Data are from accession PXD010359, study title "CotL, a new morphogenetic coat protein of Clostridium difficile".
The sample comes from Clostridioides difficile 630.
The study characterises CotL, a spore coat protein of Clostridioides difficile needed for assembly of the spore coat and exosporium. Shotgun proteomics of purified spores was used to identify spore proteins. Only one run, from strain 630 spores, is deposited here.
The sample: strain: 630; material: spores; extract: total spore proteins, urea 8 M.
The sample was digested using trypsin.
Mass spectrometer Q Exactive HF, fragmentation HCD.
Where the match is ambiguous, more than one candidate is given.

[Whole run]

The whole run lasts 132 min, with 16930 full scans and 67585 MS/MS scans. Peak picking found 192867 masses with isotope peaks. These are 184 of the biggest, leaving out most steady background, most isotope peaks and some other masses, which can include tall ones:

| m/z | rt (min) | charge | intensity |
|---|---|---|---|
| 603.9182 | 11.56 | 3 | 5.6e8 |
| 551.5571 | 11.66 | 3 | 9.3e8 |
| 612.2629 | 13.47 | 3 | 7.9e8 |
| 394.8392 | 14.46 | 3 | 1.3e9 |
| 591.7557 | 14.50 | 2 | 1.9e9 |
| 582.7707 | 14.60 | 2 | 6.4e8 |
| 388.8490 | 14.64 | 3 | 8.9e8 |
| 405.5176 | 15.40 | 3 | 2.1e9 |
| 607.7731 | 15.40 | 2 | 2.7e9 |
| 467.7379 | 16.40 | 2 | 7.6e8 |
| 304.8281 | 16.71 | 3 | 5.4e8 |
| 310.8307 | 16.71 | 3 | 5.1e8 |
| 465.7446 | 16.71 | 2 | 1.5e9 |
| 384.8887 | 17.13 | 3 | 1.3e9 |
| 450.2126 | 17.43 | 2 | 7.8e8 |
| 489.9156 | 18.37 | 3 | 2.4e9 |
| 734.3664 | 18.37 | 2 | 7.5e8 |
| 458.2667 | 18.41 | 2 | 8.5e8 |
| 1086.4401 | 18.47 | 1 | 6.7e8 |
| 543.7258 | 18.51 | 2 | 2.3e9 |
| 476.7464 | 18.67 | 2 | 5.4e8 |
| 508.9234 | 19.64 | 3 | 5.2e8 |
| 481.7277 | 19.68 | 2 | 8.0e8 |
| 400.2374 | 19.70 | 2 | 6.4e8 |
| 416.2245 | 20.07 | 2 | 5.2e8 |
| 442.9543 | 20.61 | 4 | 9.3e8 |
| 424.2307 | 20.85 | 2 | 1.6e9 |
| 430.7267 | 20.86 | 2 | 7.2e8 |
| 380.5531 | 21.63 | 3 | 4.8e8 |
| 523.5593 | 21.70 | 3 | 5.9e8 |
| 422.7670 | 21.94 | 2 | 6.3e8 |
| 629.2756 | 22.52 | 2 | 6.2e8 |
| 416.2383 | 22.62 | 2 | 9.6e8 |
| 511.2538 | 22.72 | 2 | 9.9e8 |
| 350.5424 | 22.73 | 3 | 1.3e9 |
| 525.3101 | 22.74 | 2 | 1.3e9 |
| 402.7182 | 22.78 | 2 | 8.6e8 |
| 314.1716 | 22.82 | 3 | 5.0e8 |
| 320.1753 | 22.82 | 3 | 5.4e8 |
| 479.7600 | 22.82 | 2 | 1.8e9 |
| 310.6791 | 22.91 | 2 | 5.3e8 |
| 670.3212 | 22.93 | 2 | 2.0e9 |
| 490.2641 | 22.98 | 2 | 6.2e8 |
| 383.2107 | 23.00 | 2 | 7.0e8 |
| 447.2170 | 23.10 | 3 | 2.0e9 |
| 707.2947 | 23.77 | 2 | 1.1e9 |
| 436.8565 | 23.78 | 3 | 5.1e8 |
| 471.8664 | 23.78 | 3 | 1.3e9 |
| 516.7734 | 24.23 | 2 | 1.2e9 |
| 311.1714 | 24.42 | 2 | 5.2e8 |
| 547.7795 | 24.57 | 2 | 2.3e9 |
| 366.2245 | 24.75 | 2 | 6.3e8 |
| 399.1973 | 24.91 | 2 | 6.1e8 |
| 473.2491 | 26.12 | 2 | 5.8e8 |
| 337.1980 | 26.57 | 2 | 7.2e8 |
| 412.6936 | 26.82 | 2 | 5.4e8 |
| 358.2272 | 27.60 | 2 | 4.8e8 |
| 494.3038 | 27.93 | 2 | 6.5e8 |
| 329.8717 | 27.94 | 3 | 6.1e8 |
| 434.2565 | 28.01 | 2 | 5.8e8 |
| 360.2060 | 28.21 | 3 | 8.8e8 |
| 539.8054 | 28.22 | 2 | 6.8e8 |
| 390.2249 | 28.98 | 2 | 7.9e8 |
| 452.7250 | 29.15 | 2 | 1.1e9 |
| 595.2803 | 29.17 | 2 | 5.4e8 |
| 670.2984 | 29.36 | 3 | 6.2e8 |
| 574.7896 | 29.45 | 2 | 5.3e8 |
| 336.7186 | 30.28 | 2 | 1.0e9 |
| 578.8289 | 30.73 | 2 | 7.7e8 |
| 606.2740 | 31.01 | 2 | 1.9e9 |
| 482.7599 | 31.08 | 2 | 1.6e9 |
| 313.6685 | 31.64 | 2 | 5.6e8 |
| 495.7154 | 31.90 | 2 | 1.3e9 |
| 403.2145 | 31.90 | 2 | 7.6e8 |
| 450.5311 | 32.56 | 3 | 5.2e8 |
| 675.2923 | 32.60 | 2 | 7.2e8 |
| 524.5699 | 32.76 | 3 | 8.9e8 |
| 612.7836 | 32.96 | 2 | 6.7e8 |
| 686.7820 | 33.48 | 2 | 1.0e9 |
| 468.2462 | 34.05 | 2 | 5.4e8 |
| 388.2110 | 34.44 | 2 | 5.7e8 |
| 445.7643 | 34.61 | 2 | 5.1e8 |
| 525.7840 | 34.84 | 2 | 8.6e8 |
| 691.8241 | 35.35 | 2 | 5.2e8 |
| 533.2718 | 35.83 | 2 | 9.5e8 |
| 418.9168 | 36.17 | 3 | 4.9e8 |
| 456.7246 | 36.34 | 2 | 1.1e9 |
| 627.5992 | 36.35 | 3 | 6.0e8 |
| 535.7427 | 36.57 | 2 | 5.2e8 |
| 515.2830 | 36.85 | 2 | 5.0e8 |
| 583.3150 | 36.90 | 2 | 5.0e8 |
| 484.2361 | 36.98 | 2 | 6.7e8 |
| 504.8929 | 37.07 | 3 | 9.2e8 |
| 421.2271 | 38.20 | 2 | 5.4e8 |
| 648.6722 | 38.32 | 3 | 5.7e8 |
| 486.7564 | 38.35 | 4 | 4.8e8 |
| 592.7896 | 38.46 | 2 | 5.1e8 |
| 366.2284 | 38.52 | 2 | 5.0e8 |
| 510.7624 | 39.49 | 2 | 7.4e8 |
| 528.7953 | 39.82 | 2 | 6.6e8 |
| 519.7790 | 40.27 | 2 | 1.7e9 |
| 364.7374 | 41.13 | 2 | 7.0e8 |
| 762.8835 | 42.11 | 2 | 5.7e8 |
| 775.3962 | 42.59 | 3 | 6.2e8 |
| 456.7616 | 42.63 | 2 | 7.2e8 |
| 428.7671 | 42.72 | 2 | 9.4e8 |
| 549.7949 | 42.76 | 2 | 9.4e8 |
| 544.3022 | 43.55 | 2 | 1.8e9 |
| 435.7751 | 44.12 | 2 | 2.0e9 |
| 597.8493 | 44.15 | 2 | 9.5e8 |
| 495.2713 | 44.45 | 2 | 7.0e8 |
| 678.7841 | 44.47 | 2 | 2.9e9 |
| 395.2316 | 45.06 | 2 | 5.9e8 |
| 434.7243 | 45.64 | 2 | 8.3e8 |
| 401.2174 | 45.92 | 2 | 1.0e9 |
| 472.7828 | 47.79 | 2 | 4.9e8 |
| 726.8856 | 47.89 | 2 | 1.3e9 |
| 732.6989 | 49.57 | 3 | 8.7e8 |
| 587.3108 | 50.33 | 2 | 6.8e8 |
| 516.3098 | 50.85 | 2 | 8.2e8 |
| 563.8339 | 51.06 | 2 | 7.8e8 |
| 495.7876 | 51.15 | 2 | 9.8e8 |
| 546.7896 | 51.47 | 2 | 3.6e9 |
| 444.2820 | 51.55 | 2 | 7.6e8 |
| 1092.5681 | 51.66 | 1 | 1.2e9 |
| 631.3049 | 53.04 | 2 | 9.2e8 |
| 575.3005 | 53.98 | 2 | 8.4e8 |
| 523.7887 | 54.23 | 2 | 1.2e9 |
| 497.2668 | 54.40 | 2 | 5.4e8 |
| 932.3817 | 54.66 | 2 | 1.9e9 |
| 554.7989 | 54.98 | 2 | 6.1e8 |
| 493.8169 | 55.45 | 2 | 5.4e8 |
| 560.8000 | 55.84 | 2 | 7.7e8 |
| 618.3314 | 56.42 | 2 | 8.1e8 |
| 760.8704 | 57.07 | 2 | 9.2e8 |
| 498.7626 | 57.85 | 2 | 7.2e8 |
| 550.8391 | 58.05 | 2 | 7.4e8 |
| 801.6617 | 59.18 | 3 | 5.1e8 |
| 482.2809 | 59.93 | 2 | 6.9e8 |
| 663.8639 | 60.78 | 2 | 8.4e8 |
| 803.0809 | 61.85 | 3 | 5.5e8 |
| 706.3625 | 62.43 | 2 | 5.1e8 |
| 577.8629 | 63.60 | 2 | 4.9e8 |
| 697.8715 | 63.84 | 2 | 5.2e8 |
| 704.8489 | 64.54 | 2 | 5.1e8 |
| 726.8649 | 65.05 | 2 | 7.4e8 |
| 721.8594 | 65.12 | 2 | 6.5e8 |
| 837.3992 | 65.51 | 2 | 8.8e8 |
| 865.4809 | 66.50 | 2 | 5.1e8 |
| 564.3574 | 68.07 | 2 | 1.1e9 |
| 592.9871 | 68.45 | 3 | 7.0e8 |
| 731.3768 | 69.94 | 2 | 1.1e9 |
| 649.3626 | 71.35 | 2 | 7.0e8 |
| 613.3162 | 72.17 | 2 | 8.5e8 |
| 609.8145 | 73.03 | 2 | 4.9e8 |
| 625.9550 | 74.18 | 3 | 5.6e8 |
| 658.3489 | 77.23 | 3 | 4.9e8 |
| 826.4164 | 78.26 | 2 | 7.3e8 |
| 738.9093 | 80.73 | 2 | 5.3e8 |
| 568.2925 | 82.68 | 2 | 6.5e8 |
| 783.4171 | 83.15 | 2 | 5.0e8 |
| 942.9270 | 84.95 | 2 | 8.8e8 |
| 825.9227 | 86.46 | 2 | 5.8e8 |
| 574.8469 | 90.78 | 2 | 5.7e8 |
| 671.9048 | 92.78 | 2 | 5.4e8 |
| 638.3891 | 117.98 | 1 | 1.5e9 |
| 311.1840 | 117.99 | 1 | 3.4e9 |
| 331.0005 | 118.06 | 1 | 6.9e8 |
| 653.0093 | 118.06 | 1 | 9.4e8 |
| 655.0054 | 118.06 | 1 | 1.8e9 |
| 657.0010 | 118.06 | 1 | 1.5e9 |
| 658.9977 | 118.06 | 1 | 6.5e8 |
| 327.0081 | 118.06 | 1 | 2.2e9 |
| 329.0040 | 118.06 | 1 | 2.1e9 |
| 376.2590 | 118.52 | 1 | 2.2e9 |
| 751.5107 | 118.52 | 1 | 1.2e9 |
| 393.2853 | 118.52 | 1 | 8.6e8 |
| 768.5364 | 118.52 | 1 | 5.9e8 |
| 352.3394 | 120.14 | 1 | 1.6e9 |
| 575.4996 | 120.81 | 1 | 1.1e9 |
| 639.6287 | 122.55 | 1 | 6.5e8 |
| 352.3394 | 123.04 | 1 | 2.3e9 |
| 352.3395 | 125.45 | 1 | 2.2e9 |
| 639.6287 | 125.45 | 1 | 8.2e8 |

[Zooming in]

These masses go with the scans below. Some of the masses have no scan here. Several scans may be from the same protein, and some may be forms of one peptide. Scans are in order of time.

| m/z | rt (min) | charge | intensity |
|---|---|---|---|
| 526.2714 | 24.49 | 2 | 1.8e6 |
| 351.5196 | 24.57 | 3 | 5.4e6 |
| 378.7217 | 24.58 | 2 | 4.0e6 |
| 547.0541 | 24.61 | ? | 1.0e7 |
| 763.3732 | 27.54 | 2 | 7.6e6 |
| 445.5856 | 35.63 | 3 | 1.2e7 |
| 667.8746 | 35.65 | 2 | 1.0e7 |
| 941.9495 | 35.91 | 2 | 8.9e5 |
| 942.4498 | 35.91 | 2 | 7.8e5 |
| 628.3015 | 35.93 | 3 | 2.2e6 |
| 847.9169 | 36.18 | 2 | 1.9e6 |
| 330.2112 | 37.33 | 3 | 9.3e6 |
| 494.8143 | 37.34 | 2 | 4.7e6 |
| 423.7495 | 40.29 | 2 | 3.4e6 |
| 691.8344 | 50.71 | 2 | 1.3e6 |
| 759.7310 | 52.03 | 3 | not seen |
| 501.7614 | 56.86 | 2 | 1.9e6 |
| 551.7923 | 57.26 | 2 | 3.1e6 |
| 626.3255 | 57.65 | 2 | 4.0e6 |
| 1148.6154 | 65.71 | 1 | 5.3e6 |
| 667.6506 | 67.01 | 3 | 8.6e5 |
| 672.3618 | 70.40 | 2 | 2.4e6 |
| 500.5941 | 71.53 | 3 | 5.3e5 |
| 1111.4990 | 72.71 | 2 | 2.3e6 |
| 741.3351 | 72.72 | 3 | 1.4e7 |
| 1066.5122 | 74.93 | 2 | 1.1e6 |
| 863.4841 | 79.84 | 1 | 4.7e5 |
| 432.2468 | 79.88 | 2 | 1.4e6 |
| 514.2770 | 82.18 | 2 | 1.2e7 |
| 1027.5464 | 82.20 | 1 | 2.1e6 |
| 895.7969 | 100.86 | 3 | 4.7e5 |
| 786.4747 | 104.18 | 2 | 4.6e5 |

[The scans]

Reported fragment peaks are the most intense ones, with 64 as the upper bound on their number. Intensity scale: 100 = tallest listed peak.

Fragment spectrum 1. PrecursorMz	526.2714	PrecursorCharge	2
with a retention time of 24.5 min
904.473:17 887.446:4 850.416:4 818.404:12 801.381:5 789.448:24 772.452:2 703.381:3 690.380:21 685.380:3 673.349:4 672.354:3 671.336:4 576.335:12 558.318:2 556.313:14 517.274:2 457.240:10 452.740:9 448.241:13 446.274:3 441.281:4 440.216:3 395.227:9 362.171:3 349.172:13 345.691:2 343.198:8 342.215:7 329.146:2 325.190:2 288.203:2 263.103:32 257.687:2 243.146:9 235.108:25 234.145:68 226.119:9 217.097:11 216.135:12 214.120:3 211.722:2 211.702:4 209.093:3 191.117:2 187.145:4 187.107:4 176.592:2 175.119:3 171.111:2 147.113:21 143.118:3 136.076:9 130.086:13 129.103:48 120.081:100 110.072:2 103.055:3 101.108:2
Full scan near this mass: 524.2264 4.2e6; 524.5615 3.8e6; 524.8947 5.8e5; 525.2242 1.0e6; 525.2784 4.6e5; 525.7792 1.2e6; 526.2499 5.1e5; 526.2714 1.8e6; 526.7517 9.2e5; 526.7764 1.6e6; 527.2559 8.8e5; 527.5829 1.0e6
Assignments:
mz,ion
147.113,y1 +K
234.145,y2 +S
349.172,y3 +D
448.241,y4 +V
576.335,y5 +K
690.380,y6 +N
345.691,y6++
789.448,y7 +V
395.227,y7++
904.473,y8 +D
452.740,y8++
263.103,b2 +FD
362.171,b3 +V
703.381,b6 +NKV
818.404,b7 +D
129.103,y1-H2O
130.086,y1-NH3
216.135,y2-H2O
673.349,y6-NH3
887.446,y8-NH3
801.381,b7-NH3
235.108,a2
517.274,precursor-H2O++
214.120,internal VN
243.146,internal NK
329.146,internal DVN
342.215,internal VNK
343.198,internal KVD
441.281,internal VNKV
457.240,internal DVNK
101.108,imm(K)
120.081,imm(F)
Call: FDVNKVDSK
P(correct): 0.90
Alternative assignments: nothing close
From: Peptidase, M1 family (CD630_36520, Q181Q6)

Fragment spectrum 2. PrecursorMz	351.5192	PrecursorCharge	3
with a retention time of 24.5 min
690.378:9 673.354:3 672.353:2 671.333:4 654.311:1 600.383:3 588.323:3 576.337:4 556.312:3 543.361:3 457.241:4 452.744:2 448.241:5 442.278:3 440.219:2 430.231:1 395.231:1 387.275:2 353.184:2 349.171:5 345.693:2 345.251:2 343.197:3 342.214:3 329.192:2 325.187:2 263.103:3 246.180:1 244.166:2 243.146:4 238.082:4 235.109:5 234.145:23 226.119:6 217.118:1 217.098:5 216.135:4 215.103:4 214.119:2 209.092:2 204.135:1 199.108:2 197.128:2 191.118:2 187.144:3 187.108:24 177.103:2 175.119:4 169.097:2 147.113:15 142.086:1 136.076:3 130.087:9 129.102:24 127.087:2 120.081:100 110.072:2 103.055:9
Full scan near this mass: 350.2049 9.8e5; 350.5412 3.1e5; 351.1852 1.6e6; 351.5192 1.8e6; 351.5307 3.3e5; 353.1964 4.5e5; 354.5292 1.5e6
Assignments:
mz,ion
147.113,y1 +K
234.145,y2 +S
349.171,y3 +D
448.241,y4 +V
576.337,y5 +K
690.378,y6 +N
345.693,y6++
395.231,y7++ +V
452.744,y8++ +D
263.103,b2 +FD
129.102,y1-H2O
130.087,y1-NH3
216.135,y2-H2O
217.118,y2-NH3
430.231,y4-H2O
673.354,y6-NH3
235.109,a2
187.108,internal DV-CO
214.119,internal VN
215.103,internal DV
243.146,internal NK
342.214,internal VNK
343.197,internal KVD
457.241,internal DVNK
120.081,imm(F)
Call: FDVNKVDSK as its M+1 isotope
P(correct): 0.99
Alternative assignments: nothing close
From: Peptidase, M1 family (CD630_36520, Q181Q6)

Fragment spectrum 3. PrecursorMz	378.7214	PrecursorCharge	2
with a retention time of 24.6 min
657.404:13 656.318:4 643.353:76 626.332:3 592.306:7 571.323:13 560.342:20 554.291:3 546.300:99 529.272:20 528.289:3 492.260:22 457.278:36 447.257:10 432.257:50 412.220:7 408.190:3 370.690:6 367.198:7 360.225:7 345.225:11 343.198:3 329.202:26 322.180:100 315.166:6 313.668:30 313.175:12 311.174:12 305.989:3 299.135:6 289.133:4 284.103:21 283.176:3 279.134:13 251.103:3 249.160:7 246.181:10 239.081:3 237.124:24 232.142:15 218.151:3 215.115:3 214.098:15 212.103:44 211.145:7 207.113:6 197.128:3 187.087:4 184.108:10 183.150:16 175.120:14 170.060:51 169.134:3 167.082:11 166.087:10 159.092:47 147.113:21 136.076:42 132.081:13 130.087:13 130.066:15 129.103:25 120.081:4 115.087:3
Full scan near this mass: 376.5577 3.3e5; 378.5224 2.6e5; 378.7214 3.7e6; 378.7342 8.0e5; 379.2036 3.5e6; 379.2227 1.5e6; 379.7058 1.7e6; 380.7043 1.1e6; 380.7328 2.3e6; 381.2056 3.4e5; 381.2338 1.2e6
Assignments:
mz,ion
175.120,y1 +R
232.142,y2 +G
345.225,y3 +I
432.257,y4 +S
546.300,y5 +N
643.353,y6 +P
322.180,y6++
211.145,b2 +IP
412.220,b4 +NS
215.115,y2-NH3
528.289,y5-H2O
529.272,y5-NH3
626.332,y6-NH3
313.175,y6-H2O++
313.668,y6-NH3++
183.150,a2
184.108,internal PN-CO
212.103,internal PN
299.135,internal PNS
315.166,internal NSI
Call: IPNSIGR
P(correct): 0.99
Alternative assignments: nothing close
From: Peptidase, M1 family (CD630_36520, Q181Q6)

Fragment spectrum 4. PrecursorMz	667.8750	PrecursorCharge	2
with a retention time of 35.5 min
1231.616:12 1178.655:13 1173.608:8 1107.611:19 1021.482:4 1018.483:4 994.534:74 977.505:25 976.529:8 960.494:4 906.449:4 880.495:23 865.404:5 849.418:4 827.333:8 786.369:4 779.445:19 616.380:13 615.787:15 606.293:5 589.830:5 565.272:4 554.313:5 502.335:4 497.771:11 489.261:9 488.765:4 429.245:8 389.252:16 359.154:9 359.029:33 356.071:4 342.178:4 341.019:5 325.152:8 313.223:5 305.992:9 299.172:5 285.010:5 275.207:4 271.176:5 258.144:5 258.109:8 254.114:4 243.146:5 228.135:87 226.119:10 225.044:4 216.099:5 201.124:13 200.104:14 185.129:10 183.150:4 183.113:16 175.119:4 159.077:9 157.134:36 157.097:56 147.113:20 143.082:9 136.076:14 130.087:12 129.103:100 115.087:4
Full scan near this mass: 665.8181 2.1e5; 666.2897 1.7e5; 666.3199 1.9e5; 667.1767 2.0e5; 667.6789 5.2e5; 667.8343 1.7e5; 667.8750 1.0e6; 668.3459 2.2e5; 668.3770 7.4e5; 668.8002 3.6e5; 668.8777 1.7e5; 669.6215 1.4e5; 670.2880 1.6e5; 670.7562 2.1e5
Assignments:
mz,ion
147.113,y1 +K
275.207,y2 +K
389.252,y3 +N
502.335,y4 +L
616.380,y5 +N
779.445,y6 +Y
880.495,y7 +T
994.534,y8 +N
497.771,y8++
1107.611,y9 +I
554.313,y9++
1178.655,y10 +A
589.830,y10++
157.097,b2 +GV
228.135,b3 +A
130.087,y1-NH3
976.529,y8-H2O
977.505,y8-NH3
488.765,y8-H2O++
489.261,y8-NH3++
129.103,a2
157.134,internal AI-CO
185.129,internal AI
216.099,internal NT
243.146,internal NK
299.172,internal AIN
342.178,internal NLN
136.076,imm(Y)
Call: GVAINTYNLNKK
P(correct): 0.99
Alternative assignments: nothing close
From: Peptidase, M1 family (CD630_36520, Q181Q6)

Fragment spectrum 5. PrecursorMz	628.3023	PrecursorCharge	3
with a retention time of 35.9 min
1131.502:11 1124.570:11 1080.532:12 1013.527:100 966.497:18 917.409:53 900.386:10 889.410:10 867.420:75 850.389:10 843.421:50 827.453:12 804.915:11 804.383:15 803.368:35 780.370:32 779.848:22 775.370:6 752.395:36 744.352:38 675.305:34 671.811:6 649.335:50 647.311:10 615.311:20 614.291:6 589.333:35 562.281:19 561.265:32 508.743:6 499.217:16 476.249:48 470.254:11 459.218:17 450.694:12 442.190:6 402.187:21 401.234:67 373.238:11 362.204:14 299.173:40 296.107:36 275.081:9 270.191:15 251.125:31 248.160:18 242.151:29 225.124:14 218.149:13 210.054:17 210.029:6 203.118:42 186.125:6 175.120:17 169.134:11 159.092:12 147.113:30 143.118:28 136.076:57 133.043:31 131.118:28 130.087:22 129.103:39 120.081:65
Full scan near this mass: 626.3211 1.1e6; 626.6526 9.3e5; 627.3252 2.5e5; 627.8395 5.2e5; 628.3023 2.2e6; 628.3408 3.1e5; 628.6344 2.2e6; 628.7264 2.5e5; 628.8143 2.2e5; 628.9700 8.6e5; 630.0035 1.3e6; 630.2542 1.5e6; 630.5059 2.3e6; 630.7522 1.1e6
Assignments:
mz,ion
147.113,y1 +K
248.160,y2 +T
362.204,y3 +N
476.249,y4 +N
589.333,y5 +I
752.395,y6 +Y
867.420,y7 +D
966.497,y8 +V
1080.532,y9 +N
270.191,b2 +RL
401.234,b3 +M
561.265,b4 +C[Carbamidomethyl]
675.305,b5 +N
803.368,b6 +Q
402.187,b6++
917.409,b7 +N
508.743,b8++ +V
1131.502,b9 +D
129.103,y1-H2O
130.087,y1-NH3
459.218,y4-NH3
850.389,y7-NH3
900.386,b7-NH3
450.694,b7-NH3++
373.238,a3
647.311,a5
775.370,a6
889.410,a7
275.081,internal C[Carbamidomethyl]N
133.043,imm(C(cam))
136.076,imm(Y)
Call: RLMC[Carbamidomethyl]NQNVDYINNTK
P(correct): 0.99
Alternative assignments: nothing close
From: Peptidase, M1 family (CD630_36520, Q181Q6)

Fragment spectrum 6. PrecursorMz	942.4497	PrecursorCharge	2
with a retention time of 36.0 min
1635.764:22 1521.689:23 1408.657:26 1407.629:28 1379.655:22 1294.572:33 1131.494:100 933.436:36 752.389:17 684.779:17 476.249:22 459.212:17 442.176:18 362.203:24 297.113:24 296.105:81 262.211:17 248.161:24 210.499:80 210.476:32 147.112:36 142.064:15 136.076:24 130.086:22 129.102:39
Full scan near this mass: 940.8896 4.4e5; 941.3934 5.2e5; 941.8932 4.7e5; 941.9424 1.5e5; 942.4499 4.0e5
Assignments:
mz,ion
147.112,y1 +K
248.161,y2 +T
362.203,y3 +N
476.249,y4 +N
752.389,y6 +YI
459.212,b7++
1131.494,b9 +VD
1294.572,b10 +Y
1407.629,b11 +I
1521.689,b12 +N
1635.764,b13 +N
129.102,y1-H2O
130.086,y1-NH3
1379.655,a11
933.436,precursor-NH3++
136.076,imm(Y)
Call: RLMC[Carbamidomethyl]NQNVDYINNTK as its M+1 isotope
P(correct): 0.99
Alternative assignments: nothing close
From: Peptidase, M1 family (CD630_36520, Q181Q6)

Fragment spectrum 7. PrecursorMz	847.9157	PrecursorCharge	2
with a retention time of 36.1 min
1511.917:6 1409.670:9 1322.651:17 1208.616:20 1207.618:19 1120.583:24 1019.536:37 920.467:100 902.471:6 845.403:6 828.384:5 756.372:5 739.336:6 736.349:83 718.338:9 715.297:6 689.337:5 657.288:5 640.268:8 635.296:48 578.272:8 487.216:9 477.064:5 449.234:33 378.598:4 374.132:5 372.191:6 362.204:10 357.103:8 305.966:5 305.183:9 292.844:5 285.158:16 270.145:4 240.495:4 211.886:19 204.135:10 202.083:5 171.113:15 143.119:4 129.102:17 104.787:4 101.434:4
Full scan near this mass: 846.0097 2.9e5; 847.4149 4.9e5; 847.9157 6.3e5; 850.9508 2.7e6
Assignments:
mz,ion
204.135,y2 +GK
305.183,y3 +T
362.204,y4 +G
449.234,y5 +S
578.272,y6 +E
635.296,y7 +G
736.349,y8 +T
920.467,y10 +AI
1019.536,y11 +V
1120.583,y12 +T
1207.618,y13 +S
1322.651,y14 +D
1409.670,y15 +S
171.113,b2 +IG
285.158,b3 +N
372.191,b4 +S
487.216,b5 +D
845.403,b9
129.102,y1-H2O
718.338,y8-H2O
902.471,y10-H2O
657.288,b7-H2O
828.384,b9-NH3
143.119,a2
202.083,internal NS
374.132,internal GNSD
1208.616,y13 iso1
Call: IGNSDSTVAITGESGTGK as its M+1 isotope
P(correct): 0.99
Alternative assignments: nothing close
From: Transcriptional regulator, sigma-54-dependent (CD630_20920, Q188F9)

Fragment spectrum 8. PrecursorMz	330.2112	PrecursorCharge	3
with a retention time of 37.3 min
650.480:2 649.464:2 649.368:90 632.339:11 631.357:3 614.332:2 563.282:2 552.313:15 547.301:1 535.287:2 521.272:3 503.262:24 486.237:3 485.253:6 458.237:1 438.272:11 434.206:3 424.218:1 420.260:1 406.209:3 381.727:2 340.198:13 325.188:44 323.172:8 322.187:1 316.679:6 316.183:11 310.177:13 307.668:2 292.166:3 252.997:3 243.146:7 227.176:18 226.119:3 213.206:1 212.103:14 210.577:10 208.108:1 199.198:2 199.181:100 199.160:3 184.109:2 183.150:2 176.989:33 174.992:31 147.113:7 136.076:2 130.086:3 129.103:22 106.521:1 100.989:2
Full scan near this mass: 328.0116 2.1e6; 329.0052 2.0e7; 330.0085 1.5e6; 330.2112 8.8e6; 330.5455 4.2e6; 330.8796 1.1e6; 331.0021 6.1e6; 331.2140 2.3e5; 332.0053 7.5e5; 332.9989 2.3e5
Assignments:
mz,ion
147.113,y1 +K
310.177,y2 +Y
438.272,y3 +K
552.313,y4 +N
649.368,y5 +P
325.188,y5++
381.727,y6++ +I
227.176,b2 +LL
129.103,y1-H2O
130.086,y1-NH3
292.166,y2-H2O
420.260,y3-H2O
535.287,y4-NH3
632.339,y5-NH3
199.181,a2
184.109,internal PN-CO
212.103,internal PN
243.146,internal NK
340.198,internal PNK
406.209,internal NKY
503.262,internal PNKY
136.076,imm(Y)
Call: LLIPNKYK
P(correct): 0.99
Alternative assignments: nothing close
From: Peptidase, M1 family (CD630_36520, Q181Q6)

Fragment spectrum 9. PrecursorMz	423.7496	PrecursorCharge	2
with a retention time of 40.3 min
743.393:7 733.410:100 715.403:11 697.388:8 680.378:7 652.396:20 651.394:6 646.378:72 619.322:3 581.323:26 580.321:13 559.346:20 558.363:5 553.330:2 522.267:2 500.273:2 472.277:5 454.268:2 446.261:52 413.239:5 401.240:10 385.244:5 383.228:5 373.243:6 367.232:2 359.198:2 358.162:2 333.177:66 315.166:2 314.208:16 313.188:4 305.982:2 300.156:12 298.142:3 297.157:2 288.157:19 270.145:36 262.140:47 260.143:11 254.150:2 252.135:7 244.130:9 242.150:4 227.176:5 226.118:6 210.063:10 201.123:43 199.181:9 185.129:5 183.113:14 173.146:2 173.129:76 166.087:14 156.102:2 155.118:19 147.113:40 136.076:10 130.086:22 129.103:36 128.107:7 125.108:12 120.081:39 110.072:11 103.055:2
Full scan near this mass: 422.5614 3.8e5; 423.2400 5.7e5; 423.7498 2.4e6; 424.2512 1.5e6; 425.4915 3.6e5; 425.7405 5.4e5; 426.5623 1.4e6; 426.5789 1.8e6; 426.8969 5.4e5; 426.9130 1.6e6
Assignments:
mz,ion
147.113,y1 +K
262.140,y2 +D
333.177,y3 +A
446.261,y4 +L
559.346,y5 +L
646.378,y6 +S
733.410,y7 +S
201.123,b2 +LS
288.157,b3 +S
401.240,b4 +L
129.103,y1-H2O
130.086,y1-NH3
244.130,y2-H2O
315.166,y3-H2O
715.403,y7-H2O
183.113,b2-H2O
270.145,b3-H2O
383.228,b4-H2O
173.129,a2
373.243,a4
185.129,internal LA
199.181,internal LL-CO
227.176,internal LL
300.156,internal LAD
314.208,internal SLL
385.244,internal SLLA
413.239,internal LLAD
Call: LSSLLADK
P(correct): 0.99
Alternative assignments: nothing close
From: Uncharacterized protein (CD630_19340, Q187P5)

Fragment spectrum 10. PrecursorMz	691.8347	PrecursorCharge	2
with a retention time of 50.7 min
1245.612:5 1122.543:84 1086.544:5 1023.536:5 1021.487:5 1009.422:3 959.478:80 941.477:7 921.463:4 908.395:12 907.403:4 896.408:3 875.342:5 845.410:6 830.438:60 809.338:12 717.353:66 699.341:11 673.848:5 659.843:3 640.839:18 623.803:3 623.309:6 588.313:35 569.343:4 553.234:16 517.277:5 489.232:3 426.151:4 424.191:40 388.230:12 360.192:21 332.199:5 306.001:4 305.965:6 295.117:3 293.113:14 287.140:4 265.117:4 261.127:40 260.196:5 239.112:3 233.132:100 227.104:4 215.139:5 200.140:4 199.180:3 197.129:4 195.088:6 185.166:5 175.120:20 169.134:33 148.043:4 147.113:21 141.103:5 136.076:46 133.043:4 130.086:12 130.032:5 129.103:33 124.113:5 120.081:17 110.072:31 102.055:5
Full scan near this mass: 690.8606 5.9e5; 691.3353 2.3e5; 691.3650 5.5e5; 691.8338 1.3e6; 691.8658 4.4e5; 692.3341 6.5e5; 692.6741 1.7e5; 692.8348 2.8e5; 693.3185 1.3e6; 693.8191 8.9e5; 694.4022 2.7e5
Assignments:
mz,ion
175.120,y1 +R
388.230,y3 +NV
517.277,y4 +E
588.313,y5 +A
717.353,y6 +E
830.438,y7 +I
959.478,y8 +E
1122.543,y9 +Y
261.127,b2 +M[Oxidation]L
424.191,b3 +Y
553.234,b4 +E
699.341,y6-H2O
941.477,y8-H2O
197.129,b2-CH4SO
360.192,b3-CH4SO
489.232,b4-CH4SO
233.132,a2
265.117,internal YE-CO
293.113,internal YE
102.055,imm(E)
136.076,imm(Y)
Call: M[Oxidation]LYEIEAENVR
P(correct): 0.99
Alternative assignments: nothing close
From: Peptidase, M1 family (CD630_36520, Q181Q6)

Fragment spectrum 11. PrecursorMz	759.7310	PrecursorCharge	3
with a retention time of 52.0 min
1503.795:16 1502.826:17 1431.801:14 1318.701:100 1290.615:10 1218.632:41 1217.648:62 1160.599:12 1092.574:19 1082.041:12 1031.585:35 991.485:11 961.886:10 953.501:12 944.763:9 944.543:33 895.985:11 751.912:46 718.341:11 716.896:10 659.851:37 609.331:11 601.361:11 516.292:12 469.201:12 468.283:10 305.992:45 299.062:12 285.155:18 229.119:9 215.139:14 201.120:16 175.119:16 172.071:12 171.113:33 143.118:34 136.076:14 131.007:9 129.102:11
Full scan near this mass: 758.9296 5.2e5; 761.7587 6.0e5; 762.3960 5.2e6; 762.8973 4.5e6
Assignments:
mz,ion
175.119,y1 +R
601.361,y5
944.543,y9
1031.585,y10 +S
516.292,y10++
1217.648,y12 +GE
609.331,y12++
1318.701,y13 +T
659.851,y13++
1431.801,y14 +I
1502.826,y15 +A
751.912,y15++
1082.041,y22++
171.113,b2 +IG
285.155,b3 +N
469.201,b5-H2O
143.118,a2
172.071,internal GN
215.139,internal IT
Call: IGNSDSTVAITGESGTGKELIAR as its M+1 isotope
P(correct): 0.99
Alternative assignments: nothing close
From: Transcriptional regulator, sigma-54-dependent (CD630_20920, Q188F9)

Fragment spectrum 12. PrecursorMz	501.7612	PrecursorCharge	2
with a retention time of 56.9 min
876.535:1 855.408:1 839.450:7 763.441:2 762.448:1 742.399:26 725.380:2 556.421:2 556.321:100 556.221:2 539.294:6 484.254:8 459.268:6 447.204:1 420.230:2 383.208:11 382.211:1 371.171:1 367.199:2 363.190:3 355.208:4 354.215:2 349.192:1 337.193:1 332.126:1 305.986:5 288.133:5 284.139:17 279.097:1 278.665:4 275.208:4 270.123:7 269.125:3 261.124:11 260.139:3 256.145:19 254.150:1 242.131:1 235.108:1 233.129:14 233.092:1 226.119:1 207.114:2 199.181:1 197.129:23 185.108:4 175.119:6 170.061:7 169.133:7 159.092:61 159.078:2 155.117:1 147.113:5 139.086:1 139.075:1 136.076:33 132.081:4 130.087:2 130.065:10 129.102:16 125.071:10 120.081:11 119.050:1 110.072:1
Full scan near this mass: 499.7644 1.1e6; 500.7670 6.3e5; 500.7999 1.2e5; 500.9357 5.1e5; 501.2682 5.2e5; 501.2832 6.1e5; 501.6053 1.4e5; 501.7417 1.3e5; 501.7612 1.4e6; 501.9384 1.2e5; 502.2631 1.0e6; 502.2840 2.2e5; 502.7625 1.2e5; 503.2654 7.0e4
Assignments:
mz,ion
175.119,y1 +R
459.268,y4 +GNI
556.321,y5 +P
278.665,y5++
742.399,y6 +W
839.450,y7 +P
420.230,y7++
261.124,b2 +YP
447.204,b3 +W
539.294,y5-NH3
725.380,y6-NH3
363.190,y6-NH3++
233.129,a2
256.145,internal PW-CO
269.125,internal PGN
284.139,internal PW
382.211,internal PGNI
136.076,imm(Y)
159.092,imm(W)
Call: YPWPGNIR
P(correct): 0.99
Alternative assignments: nothing close
From: Transcriptional regulator, sigma-54-dependent (CD630_20920, Q188F9)

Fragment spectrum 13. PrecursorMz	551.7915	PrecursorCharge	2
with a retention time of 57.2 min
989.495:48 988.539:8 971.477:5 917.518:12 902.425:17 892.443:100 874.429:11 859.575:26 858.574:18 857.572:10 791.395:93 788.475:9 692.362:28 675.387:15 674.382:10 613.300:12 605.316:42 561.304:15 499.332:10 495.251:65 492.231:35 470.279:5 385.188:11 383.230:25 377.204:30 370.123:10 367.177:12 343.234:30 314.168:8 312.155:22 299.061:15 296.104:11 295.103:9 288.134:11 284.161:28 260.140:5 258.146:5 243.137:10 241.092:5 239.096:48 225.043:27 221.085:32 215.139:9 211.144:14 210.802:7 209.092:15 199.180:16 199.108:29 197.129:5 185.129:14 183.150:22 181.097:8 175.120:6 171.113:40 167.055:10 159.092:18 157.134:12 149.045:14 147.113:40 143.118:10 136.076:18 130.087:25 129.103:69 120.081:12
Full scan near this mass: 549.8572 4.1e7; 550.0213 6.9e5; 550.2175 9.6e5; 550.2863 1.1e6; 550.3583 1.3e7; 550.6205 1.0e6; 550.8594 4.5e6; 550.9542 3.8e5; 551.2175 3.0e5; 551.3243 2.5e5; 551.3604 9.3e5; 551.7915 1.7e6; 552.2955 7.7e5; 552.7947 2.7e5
Assignments:
mz,ion
147.113,y1 +K
377.204,y3 +TE
492.231,y4 +D
605.316,y5 +I
791.395,y6 +W
892.443,y7 +T
989.495,y8 +P
495.251,y8++
211.144,b2 +IP
129.103,y1-H2O
130.087,y1-NH3
258.146,y2-H2O
874.429,y7-H2O
971.477,y8-H2O
183.150,a2
171.113,internal PT-CO
181.097,internal PT-H2O
199.108,internal PT
260.140,internal TW-CO
288.134,internal TW
367.177,internal PTW-H2O
385.188,internal PTW
613.300,internal PTWID
159.092,imm(W)
Call: IPTWIDTEK
P(correct): 0.99
Alternative assignments: nothing close
From: Uncharacterized protein (CD630_19340, Q187P5)

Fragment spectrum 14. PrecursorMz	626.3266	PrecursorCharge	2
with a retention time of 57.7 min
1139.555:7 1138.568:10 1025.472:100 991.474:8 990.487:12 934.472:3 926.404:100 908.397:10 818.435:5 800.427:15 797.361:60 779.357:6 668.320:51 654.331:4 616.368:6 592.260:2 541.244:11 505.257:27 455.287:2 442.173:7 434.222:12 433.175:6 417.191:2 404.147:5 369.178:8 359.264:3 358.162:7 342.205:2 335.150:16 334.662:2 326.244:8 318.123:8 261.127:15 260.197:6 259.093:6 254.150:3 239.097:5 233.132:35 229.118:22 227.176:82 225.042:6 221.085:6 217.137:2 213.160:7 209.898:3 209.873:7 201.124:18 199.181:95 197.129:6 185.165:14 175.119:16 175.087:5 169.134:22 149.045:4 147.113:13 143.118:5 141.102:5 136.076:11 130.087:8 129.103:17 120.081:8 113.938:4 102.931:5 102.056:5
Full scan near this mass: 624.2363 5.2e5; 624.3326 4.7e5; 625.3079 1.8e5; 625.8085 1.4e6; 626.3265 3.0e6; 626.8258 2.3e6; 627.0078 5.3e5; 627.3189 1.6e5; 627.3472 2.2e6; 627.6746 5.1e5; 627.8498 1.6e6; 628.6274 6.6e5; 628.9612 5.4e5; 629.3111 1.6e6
Assignments:
mz,ion
175.119,y1 +R
335.150,y2 +C[Carbamidomethyl]
434.222,y3 +V
505.257,y4 +A
668.320,y5 +Y
334.662,y5++
797.361,y6 +E
926.404,y7 +E
1025.472,y8 +V
1138.568,y9 +L
227.176,b2 +LL
326.244,b3 +V
455.287,b4 +E
818.435,b7 +EYA
318.123,y2-NH3
417.191,y3-NH3
779.357,y6-H2O
908.397,y7-H2O
800.427,b7-H2O
199.181,a2
185.165,internal LV-CO
201.124,internal VE-CO
213.160,internal LV
229.118,internal VE
259.093,internal EE
342.205,internal LVE
358.162,internal VEE
102.056,imm(E)
136.076,imm(Y)
Call: LLVEEYAVC[Carbamidomethyl]R
P(correct): 0.99
Alternative assignments: nothing close
From: Uncharacterized protein (CD630_19340, Q187P5)

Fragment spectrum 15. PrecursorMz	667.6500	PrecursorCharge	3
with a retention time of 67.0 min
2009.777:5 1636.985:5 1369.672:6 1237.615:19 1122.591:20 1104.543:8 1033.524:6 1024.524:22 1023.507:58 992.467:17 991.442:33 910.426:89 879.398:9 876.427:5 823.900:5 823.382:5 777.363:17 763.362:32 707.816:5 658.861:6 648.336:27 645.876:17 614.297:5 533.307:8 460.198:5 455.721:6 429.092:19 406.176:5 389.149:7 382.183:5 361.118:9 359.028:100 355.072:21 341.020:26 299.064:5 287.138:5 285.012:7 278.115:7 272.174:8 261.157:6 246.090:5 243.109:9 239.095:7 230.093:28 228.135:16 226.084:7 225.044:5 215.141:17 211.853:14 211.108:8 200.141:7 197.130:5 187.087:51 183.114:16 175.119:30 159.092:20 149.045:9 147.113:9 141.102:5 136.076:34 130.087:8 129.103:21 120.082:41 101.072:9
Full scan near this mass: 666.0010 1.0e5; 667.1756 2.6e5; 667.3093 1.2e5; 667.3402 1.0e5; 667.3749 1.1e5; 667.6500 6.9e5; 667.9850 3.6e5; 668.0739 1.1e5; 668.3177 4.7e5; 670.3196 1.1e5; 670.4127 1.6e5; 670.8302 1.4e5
Assignments:
mz,ion
175.119,y1 +R
533.307,y4 +ETK
648.336,y5 +D
763.362,y6 +D
382.183,y6++
910.426,y7 +F
455.721,y7++
1023.507,y8 +I
1122.591,y9 +V
1237.615,y10 +D
823.382,y13++ +YNM
228.135,b2 +IN
211.108,b2-NH3
200.141,a2
361.118,internal NMD
406.176,internal NQY
101.072,imm(Q)
120.082,imm(F)
136.076,imm(Y)
Call: INQYNMDVIFDDETKR
P(correct): 0.99
Alternative assignments: nothing close
From: Peptidase, M1 family (CD630_36520, Q181Q6)

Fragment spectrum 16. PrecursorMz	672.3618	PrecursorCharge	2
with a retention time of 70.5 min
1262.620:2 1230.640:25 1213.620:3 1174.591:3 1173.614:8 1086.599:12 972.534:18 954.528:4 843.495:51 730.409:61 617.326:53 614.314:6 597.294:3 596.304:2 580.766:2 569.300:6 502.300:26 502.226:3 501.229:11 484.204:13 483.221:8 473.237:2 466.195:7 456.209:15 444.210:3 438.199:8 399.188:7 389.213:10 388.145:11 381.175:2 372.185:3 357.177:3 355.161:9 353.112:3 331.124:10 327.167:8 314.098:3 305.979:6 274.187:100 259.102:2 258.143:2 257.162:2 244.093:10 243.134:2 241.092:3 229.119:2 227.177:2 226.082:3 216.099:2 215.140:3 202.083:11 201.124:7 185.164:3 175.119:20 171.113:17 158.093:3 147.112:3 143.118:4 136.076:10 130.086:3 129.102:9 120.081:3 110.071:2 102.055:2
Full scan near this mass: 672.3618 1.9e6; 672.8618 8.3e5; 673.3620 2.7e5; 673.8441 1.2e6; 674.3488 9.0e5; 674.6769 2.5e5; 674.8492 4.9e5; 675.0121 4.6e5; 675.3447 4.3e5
Assignments:
mz,ion
175.119,y1 +R
274.187,y2 +V
389.213,y3 +D
502.300,y4 +I
617.326,y5 +D
730.409,y6 +I
843.495,y7 +L
972.534,y8 +E
1173.614,y10 +SN
1230.640,y11 +G
171.113,b2 +IG
258.143,b3 +S
372.185,b4 +N
501.229,b5 +E
614.314,b6 +L
158.093,y1-NH3
257.162,y2-NH3
954.528,y8-H2O
1213.620,y11-NH3
355.161,b4-NH3
483.221,b5-H2O
484.204,b5-NH3
596.304,b6-H2O
597.294,b6-NH3
143.118,a2
473.237,a5
201.124,internal ID-CO
202.083,internal SN
215.140,internal EL-CO
216.099,internal NE-CO
226.082,internal NE-H2O
227.177,internal LI
229.119,internal ID
241.092,internal GSN-H2O
243.134,internal EL
244.093,internal NE
259.102,internal GSN
331.124,internal SNE
357.177,internal NEL
388.145,internal GSNE
444.210,internal SNEL
102.055,imm(E)
Call: IGSNELIDIDVR
P(correct): 0.99
Alternative assignments: nothing close
From: Transcriptional regulator, sigma-54-dependent (CD630_20920, Q188F9)

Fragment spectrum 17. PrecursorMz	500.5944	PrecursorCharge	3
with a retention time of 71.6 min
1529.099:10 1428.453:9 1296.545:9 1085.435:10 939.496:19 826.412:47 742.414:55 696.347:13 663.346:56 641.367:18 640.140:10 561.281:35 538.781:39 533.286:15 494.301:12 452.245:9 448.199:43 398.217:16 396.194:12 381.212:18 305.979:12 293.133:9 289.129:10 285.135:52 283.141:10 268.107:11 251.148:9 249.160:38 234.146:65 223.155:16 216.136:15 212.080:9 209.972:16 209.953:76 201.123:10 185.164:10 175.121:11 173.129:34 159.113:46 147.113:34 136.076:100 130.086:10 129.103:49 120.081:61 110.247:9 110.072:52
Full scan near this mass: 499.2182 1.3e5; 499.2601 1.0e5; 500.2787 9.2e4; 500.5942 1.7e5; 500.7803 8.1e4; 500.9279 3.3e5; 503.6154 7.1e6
Assignments:
mz,ion
147.113,y1 +K
234.146,y2 +S
381.212,y3 +F
452.245,y4 +A
663.346,y6 +PN
826.412,y7 +Y
939.496,y8 +I
538.781,y9++ +H
561.281,b4
129.103,y1-H2O
130.086,y1-NH3
216.136,y2-H2O
249.160,a2
533.286,a4
223.155,internal HI-CO
251.148,internal HI
283.141,internal PNA
285.135,internal FH
398.217,internal FHI
448.199,internal YFH
110.072,imm(H)
120.081,imm(F)
136.076,imm(Y)
Call: IYFHIYPNAFSK
P(correct): 0.99
Alternative assignments: nothing close
From: Peptidase, M1 family (CD630_36520, Q181Q6)

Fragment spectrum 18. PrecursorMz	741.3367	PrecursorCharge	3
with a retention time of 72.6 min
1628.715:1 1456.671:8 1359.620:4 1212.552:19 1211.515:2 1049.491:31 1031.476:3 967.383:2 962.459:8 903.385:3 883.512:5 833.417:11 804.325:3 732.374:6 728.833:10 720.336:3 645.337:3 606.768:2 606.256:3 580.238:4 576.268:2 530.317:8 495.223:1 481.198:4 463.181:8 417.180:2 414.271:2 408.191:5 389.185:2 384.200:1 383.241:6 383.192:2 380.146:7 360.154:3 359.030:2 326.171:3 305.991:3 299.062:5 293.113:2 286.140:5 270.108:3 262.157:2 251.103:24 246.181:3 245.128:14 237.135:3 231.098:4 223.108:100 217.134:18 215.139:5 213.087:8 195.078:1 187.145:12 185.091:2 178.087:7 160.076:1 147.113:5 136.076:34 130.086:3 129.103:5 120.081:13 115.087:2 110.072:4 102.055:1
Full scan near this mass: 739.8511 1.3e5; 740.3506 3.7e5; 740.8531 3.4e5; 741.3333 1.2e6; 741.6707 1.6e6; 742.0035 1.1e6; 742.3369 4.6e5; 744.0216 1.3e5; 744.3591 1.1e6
Assignments:
mz,ion
147.113,y1 +K
246.181,y2 +V
383.241,y3 +H
645.337,y5 +DF
732.374,y6 +S
833.417,y7 +T
962.459,y8 +E
1049.491,y9 +S
1212.552,y10 +Y
1359.620,y11 +F
1456.671,y12 +P
1628.715,y14 +GD
251.103,b2 +SY
380.146,b3 +E
481.198,b4 +T
129.103,y1-H2O
130.086,y1-NH3
1031.476,y9-H2O
463.181,b4-H2O
576.268,b5-H2O
223.108,a2
185.091,internal DP-CO
187.145,internal TI-CO
213.087,internal DP
215.139,internal TI
217.134,internal PF-CO
231.098,internal ET
237.135,internal HV
245.128,internal PF
270.108,internal GDP
286.140,internal IGD
293.113,internal YE
360.154,internal DPF
383.192,internal IGDP
384.200,internal FHV
408.191,internal PFY
417.180,internal GDPF
495.223,internal PFYS
102.055,imm(E)
110.072,imm(H)
120.081,imm(F)
136.076,imm(Y)
Call: SYETIGDPFYSETSDFHVK
P(correct): 0.99
Alternative assignments: nothing close
From: Peptidase, M1 family (CD630_36520, Q181Q6)

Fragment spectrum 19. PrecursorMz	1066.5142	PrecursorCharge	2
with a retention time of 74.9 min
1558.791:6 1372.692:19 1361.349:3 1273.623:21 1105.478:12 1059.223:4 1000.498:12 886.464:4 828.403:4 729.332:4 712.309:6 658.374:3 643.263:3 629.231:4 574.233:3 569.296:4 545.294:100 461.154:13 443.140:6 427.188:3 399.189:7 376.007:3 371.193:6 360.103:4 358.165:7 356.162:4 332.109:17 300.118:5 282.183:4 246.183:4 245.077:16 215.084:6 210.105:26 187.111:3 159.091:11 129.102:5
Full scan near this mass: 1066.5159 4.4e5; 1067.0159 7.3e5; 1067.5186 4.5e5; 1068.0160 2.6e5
Assignments:
mz,ion
246.183,y2 +VK
545.294,y5 +PSD
658.374,y6 +I
886.464,y8 +NN
1000.498,y9 +N
1273.623,y11 +C[Carbamidomethyl]L
1372.692,y12 +V
1558.791,y14 +SV
332.109,b3 +TDD
461.154,b4 +E
574.233,b5 +L
129.102,y1-H2O
443.140,b4-H2O
643.263,b6-H2O
245.077,internal DE
300.118,internal PSD
360.103,internal DDE
399.189,internal PSDV
Call: TDDELSVVC[Carbamidomethyl]LNNNIPSDVK
P(correct): 0.99
Alternative assignments: nothing close
From: Uncharacterized protein (CD630_19340, Q187P5)

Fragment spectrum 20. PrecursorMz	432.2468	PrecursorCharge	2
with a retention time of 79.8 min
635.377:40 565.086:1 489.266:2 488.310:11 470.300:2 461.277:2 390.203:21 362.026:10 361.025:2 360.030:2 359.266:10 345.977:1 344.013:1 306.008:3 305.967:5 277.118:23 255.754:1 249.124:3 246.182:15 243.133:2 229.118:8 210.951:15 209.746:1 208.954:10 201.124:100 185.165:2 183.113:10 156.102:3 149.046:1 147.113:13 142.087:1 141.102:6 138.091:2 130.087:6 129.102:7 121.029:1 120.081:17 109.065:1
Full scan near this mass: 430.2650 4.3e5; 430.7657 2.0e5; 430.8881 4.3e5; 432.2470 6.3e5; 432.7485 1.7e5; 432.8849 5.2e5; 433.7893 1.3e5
Assignments:
mz,ion
147.113,y1 +K
246.182,y2 +V
359.266,y3 +L
488.310,y4 +E
635.377,y5 +F
229.118,b2 +DL
129.102,y1-H2O
130.087,y1-NH3
470.300,y4-H2O
201.124,a2
243.133,internal EL
249.124,internal FE-CO
277.118,internal FE
390.203,internal LFE
120.081,imm(F)
Call: DLFELVK
P(correct): 0.98
Alternative assignments: nothing close
From: Transcriptional regulator, sigma-54-dependent (CD630_20920, Q188F9)

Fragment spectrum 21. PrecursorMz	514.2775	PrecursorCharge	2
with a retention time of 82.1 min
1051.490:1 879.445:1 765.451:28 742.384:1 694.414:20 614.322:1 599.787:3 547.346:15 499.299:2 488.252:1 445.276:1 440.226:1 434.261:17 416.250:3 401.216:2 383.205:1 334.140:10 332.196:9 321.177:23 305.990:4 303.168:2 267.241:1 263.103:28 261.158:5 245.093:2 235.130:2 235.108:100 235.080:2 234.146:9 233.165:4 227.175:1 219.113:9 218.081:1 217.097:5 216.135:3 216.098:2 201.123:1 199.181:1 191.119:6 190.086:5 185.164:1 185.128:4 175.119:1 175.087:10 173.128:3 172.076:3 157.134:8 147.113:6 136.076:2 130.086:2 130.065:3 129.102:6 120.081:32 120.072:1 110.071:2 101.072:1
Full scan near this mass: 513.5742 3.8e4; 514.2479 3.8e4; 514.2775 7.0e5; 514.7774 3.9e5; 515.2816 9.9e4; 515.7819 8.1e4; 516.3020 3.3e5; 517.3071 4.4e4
Assignments:
mz,ion
147.113,y1 +K
234.146,y2 +S
321.177,y3 +S
434.261,y4 +L
547.346,y5 +I
694.414,y6 +F
765.451,y7 +A
263.103,b2 +DF
334.140,b3 +A
129.102,y1-H2O
130.086,y1-NH3
216.135,y2-H2O
303.168,y3-H2O
416.250,y4-H2O
245.093,b2-H2O
235.108,a2
173.128,internal LS-CO
191.119,internal FA-CO
199.181,internal IL-CO
201.123,internal LS
219.113,internal FA
227.175,internal IL
233.165,internal FI-CO
261.158,internal FI
332.196,internal AFI
120.081,imm(F)
Call: DFAFILSSK
P(correct): 0.99
Alternative assignments: nothing close
From: Peptidase, M1 family (CD630_36520, Q181Q6)

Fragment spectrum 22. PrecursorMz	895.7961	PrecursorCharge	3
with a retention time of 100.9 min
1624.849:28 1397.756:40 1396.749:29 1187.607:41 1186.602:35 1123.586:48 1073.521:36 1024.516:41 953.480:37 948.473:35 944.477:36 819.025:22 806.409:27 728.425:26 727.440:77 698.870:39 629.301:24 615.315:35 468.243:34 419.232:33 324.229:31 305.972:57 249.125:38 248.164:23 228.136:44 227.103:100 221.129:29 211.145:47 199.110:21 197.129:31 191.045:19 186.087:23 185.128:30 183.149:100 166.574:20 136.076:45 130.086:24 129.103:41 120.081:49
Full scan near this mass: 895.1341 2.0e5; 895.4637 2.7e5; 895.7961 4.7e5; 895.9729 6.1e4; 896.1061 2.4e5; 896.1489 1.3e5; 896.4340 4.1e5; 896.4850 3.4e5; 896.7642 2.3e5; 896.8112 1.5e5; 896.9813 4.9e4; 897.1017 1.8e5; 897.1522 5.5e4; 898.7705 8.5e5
Assignments:
mz,ion
248.164,y2 +TK
468.243,y4 +GY
615.315,y5 +F
944.477,y8 +SEL
1073.521,y9 +E
1186.602,y10 +L
1396.749,y12 +PL
698.870,y12++
249.125,b2 +TF
419.232,b4 +VA
948.473,b9
129.103,y1-H2O
130.086,y1-NH3
221.129,a2
324.229,internal PLL
120.081,imm(F)
136.076,imm(Y)
1187.607,y10 iso1
1397.756,y12 iso1
Call: TFVAINC[Carbamidomethyl]AAIPEPLLESELFGYTK as its M+2 isotope
P(correct): 0.90
Alternative assignments: nothing close
From: Transcriptional regulator, sigma-54-dependent (CD630_20920, Q188F9)

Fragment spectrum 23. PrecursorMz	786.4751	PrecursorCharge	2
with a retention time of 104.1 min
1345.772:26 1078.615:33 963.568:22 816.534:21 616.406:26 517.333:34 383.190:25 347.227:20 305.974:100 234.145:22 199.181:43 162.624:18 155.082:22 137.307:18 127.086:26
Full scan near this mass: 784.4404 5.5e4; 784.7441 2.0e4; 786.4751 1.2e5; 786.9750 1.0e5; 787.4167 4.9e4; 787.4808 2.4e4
Assignments:
mz,ion
234.145,y2 +SK
347.227,y3 +L
517.333,y5 +GI
616.406,y6 +V
816.534,y8 +SL
963.568,y9 +F
1078.615,y10 +D
1345.772,y13 +GPL
199.181,a2
127.086,internal GP-CO
155.082,internal GP
383.190,internal GPLD
Call: ILGPLDFSLVGILSK
P(correct): 0.99
Alternative assignments: nothing close
From: Uncharacterized protein (CD630_19340, Q187P5)

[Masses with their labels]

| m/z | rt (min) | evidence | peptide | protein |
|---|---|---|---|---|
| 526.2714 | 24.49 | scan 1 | FDVNKVDSK | Peptidase, M1 family (Q181Q6) |
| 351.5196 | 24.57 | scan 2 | FDVNKVDSK as its M+1 isotope | Peptidase, M1 family (Q181Q6) |
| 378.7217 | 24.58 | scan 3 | IPNSIGR | Peptidase, M1 family (Q181Q6) |
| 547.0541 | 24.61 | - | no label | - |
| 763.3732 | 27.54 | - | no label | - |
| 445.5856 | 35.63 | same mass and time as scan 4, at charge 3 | GVAINTYNLNKK | Peptidase, M1 family (Q181Q6) |
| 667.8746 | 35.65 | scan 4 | GVAINTYNLNKK | Peptidase, M1 family (Q181Q6) |
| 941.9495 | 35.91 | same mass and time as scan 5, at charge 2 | RLMC[Carbamidomethyl]NQNVDYINNTK | Peptidase, M1 family (Q181Q6) |
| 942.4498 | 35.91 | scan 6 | RLMC[Carbamidomethyl]NQNVDYINNTK as its M+1 isotope | Peptidase, M1 family (Q181Q6) |
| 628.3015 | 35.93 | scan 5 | RLMC[Carbamidomethyl]NQNVDYINNTK | Peptidase, M1 family (Q181Q6) |
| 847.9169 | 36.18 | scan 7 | IGNSDSTVAITGESGTGK as its M+1 isotope | Transcriptional regulator, sigma-54-dependent (Q188F9) |
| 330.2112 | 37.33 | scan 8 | LLIPNKYK | Peptidase, M1 family (Q181Q6) |
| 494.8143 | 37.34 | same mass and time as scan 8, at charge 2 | LLIPNKYK | Peptidase, M1 family (Q181Q6) |
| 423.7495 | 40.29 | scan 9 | LSSLLADK | Uncharacterized protein (Q187P5) |
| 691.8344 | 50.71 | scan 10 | M[Oxidation]LYEIEAENVR | Peptidase, M1 family (Q181Q6) |
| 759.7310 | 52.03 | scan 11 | IGNSDSTVAITGESGTGKELIAR as its M+1 isotope | Transcriptional regulator, sigma-54-dependent (Q188F9) |
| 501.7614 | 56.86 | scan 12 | YPWPGNIR | Transcriptional regulator, sigma-54-dependent (Q188F9) |
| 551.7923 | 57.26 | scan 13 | IPTWIDTEK | Uncharacterized protein (Q187P5) |
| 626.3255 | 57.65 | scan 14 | LLVEEYAVC[Carbamidomethyl]R | Uncharacterized protein (Q187P5) |
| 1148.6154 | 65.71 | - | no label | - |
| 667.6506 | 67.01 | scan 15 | INQYNMDVIFDDETKR | Peptidase, M1 family (Q181Q6) |
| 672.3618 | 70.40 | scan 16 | IGSNELIDIDVR | Transcriptional regulator, sigma-54-dependent (Q188F9) |
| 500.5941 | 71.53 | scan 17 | IYFHIYPNAFSK | Peptidase, M1 family (Q181Q6) |
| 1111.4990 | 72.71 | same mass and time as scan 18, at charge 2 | SYETIGDPFYSETSDFHVK | Peptidase, M1 family (Q181Q6) |
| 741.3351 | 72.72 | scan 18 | SYETIGDPFYSETSDFHVK | Peptidase, M1 family (Q181Q6) |
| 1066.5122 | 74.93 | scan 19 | TDDELSVVC[Carbamidomethyl]LNNNIPSDVK | Uncharacterized protein (Q187P5) |
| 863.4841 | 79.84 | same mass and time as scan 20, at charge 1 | DLFELVK | Transcriptional regulator, sigma-54-dependent (Q188F9) |
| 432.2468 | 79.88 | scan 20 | DLFELVK | Transcriptional regulator, sigma-54-dependent (Q188F9) |
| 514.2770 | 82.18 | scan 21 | DFAFILSSK | Peptidase, M1 family (Q181Q6) |
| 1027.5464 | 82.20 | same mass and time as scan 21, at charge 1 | DFAFILSSK | Peptidase, M1 family (Q181Q6) |
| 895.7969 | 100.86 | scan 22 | TFVAINC[Carbamidomethyl]AAIPEPLLESELFGYTK as its M+2 isotope | Transcriptional regulator, sigma-54-dependent (Q188F9) |
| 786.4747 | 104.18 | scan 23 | ILGPLDFSLVGILSK | Uncharacterized protein (Q187P5) |

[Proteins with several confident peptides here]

- Scans 1, 2, 3, 4, 5, 6, 8, 10, 15, 17, 18 and 21: 10 peptides of Peptidase, M1 family (CD630_36520, Q181Q6). These scans cover residues 26-55, 61-72, 144-150, 179-205 and 222-262 of its 468 residues.
- Scans 7, 11, 12, 16, 20 and 22: 6 peptides of Transcriptional regulator, sigma-54-dependent (CD630_20920, Q188F9). These scans cover residues 44-66, 78-101, 152-163, 171-177 and 239-246 of its 346 residues.
- Scans 9, 13, 14, 19 and 23: 5 peptides of Uncharacterized protein (CD630_19340, Q187P5). These scans cover residues 5-14, 21-29, 36-54 and 64-86 of its 123 residues.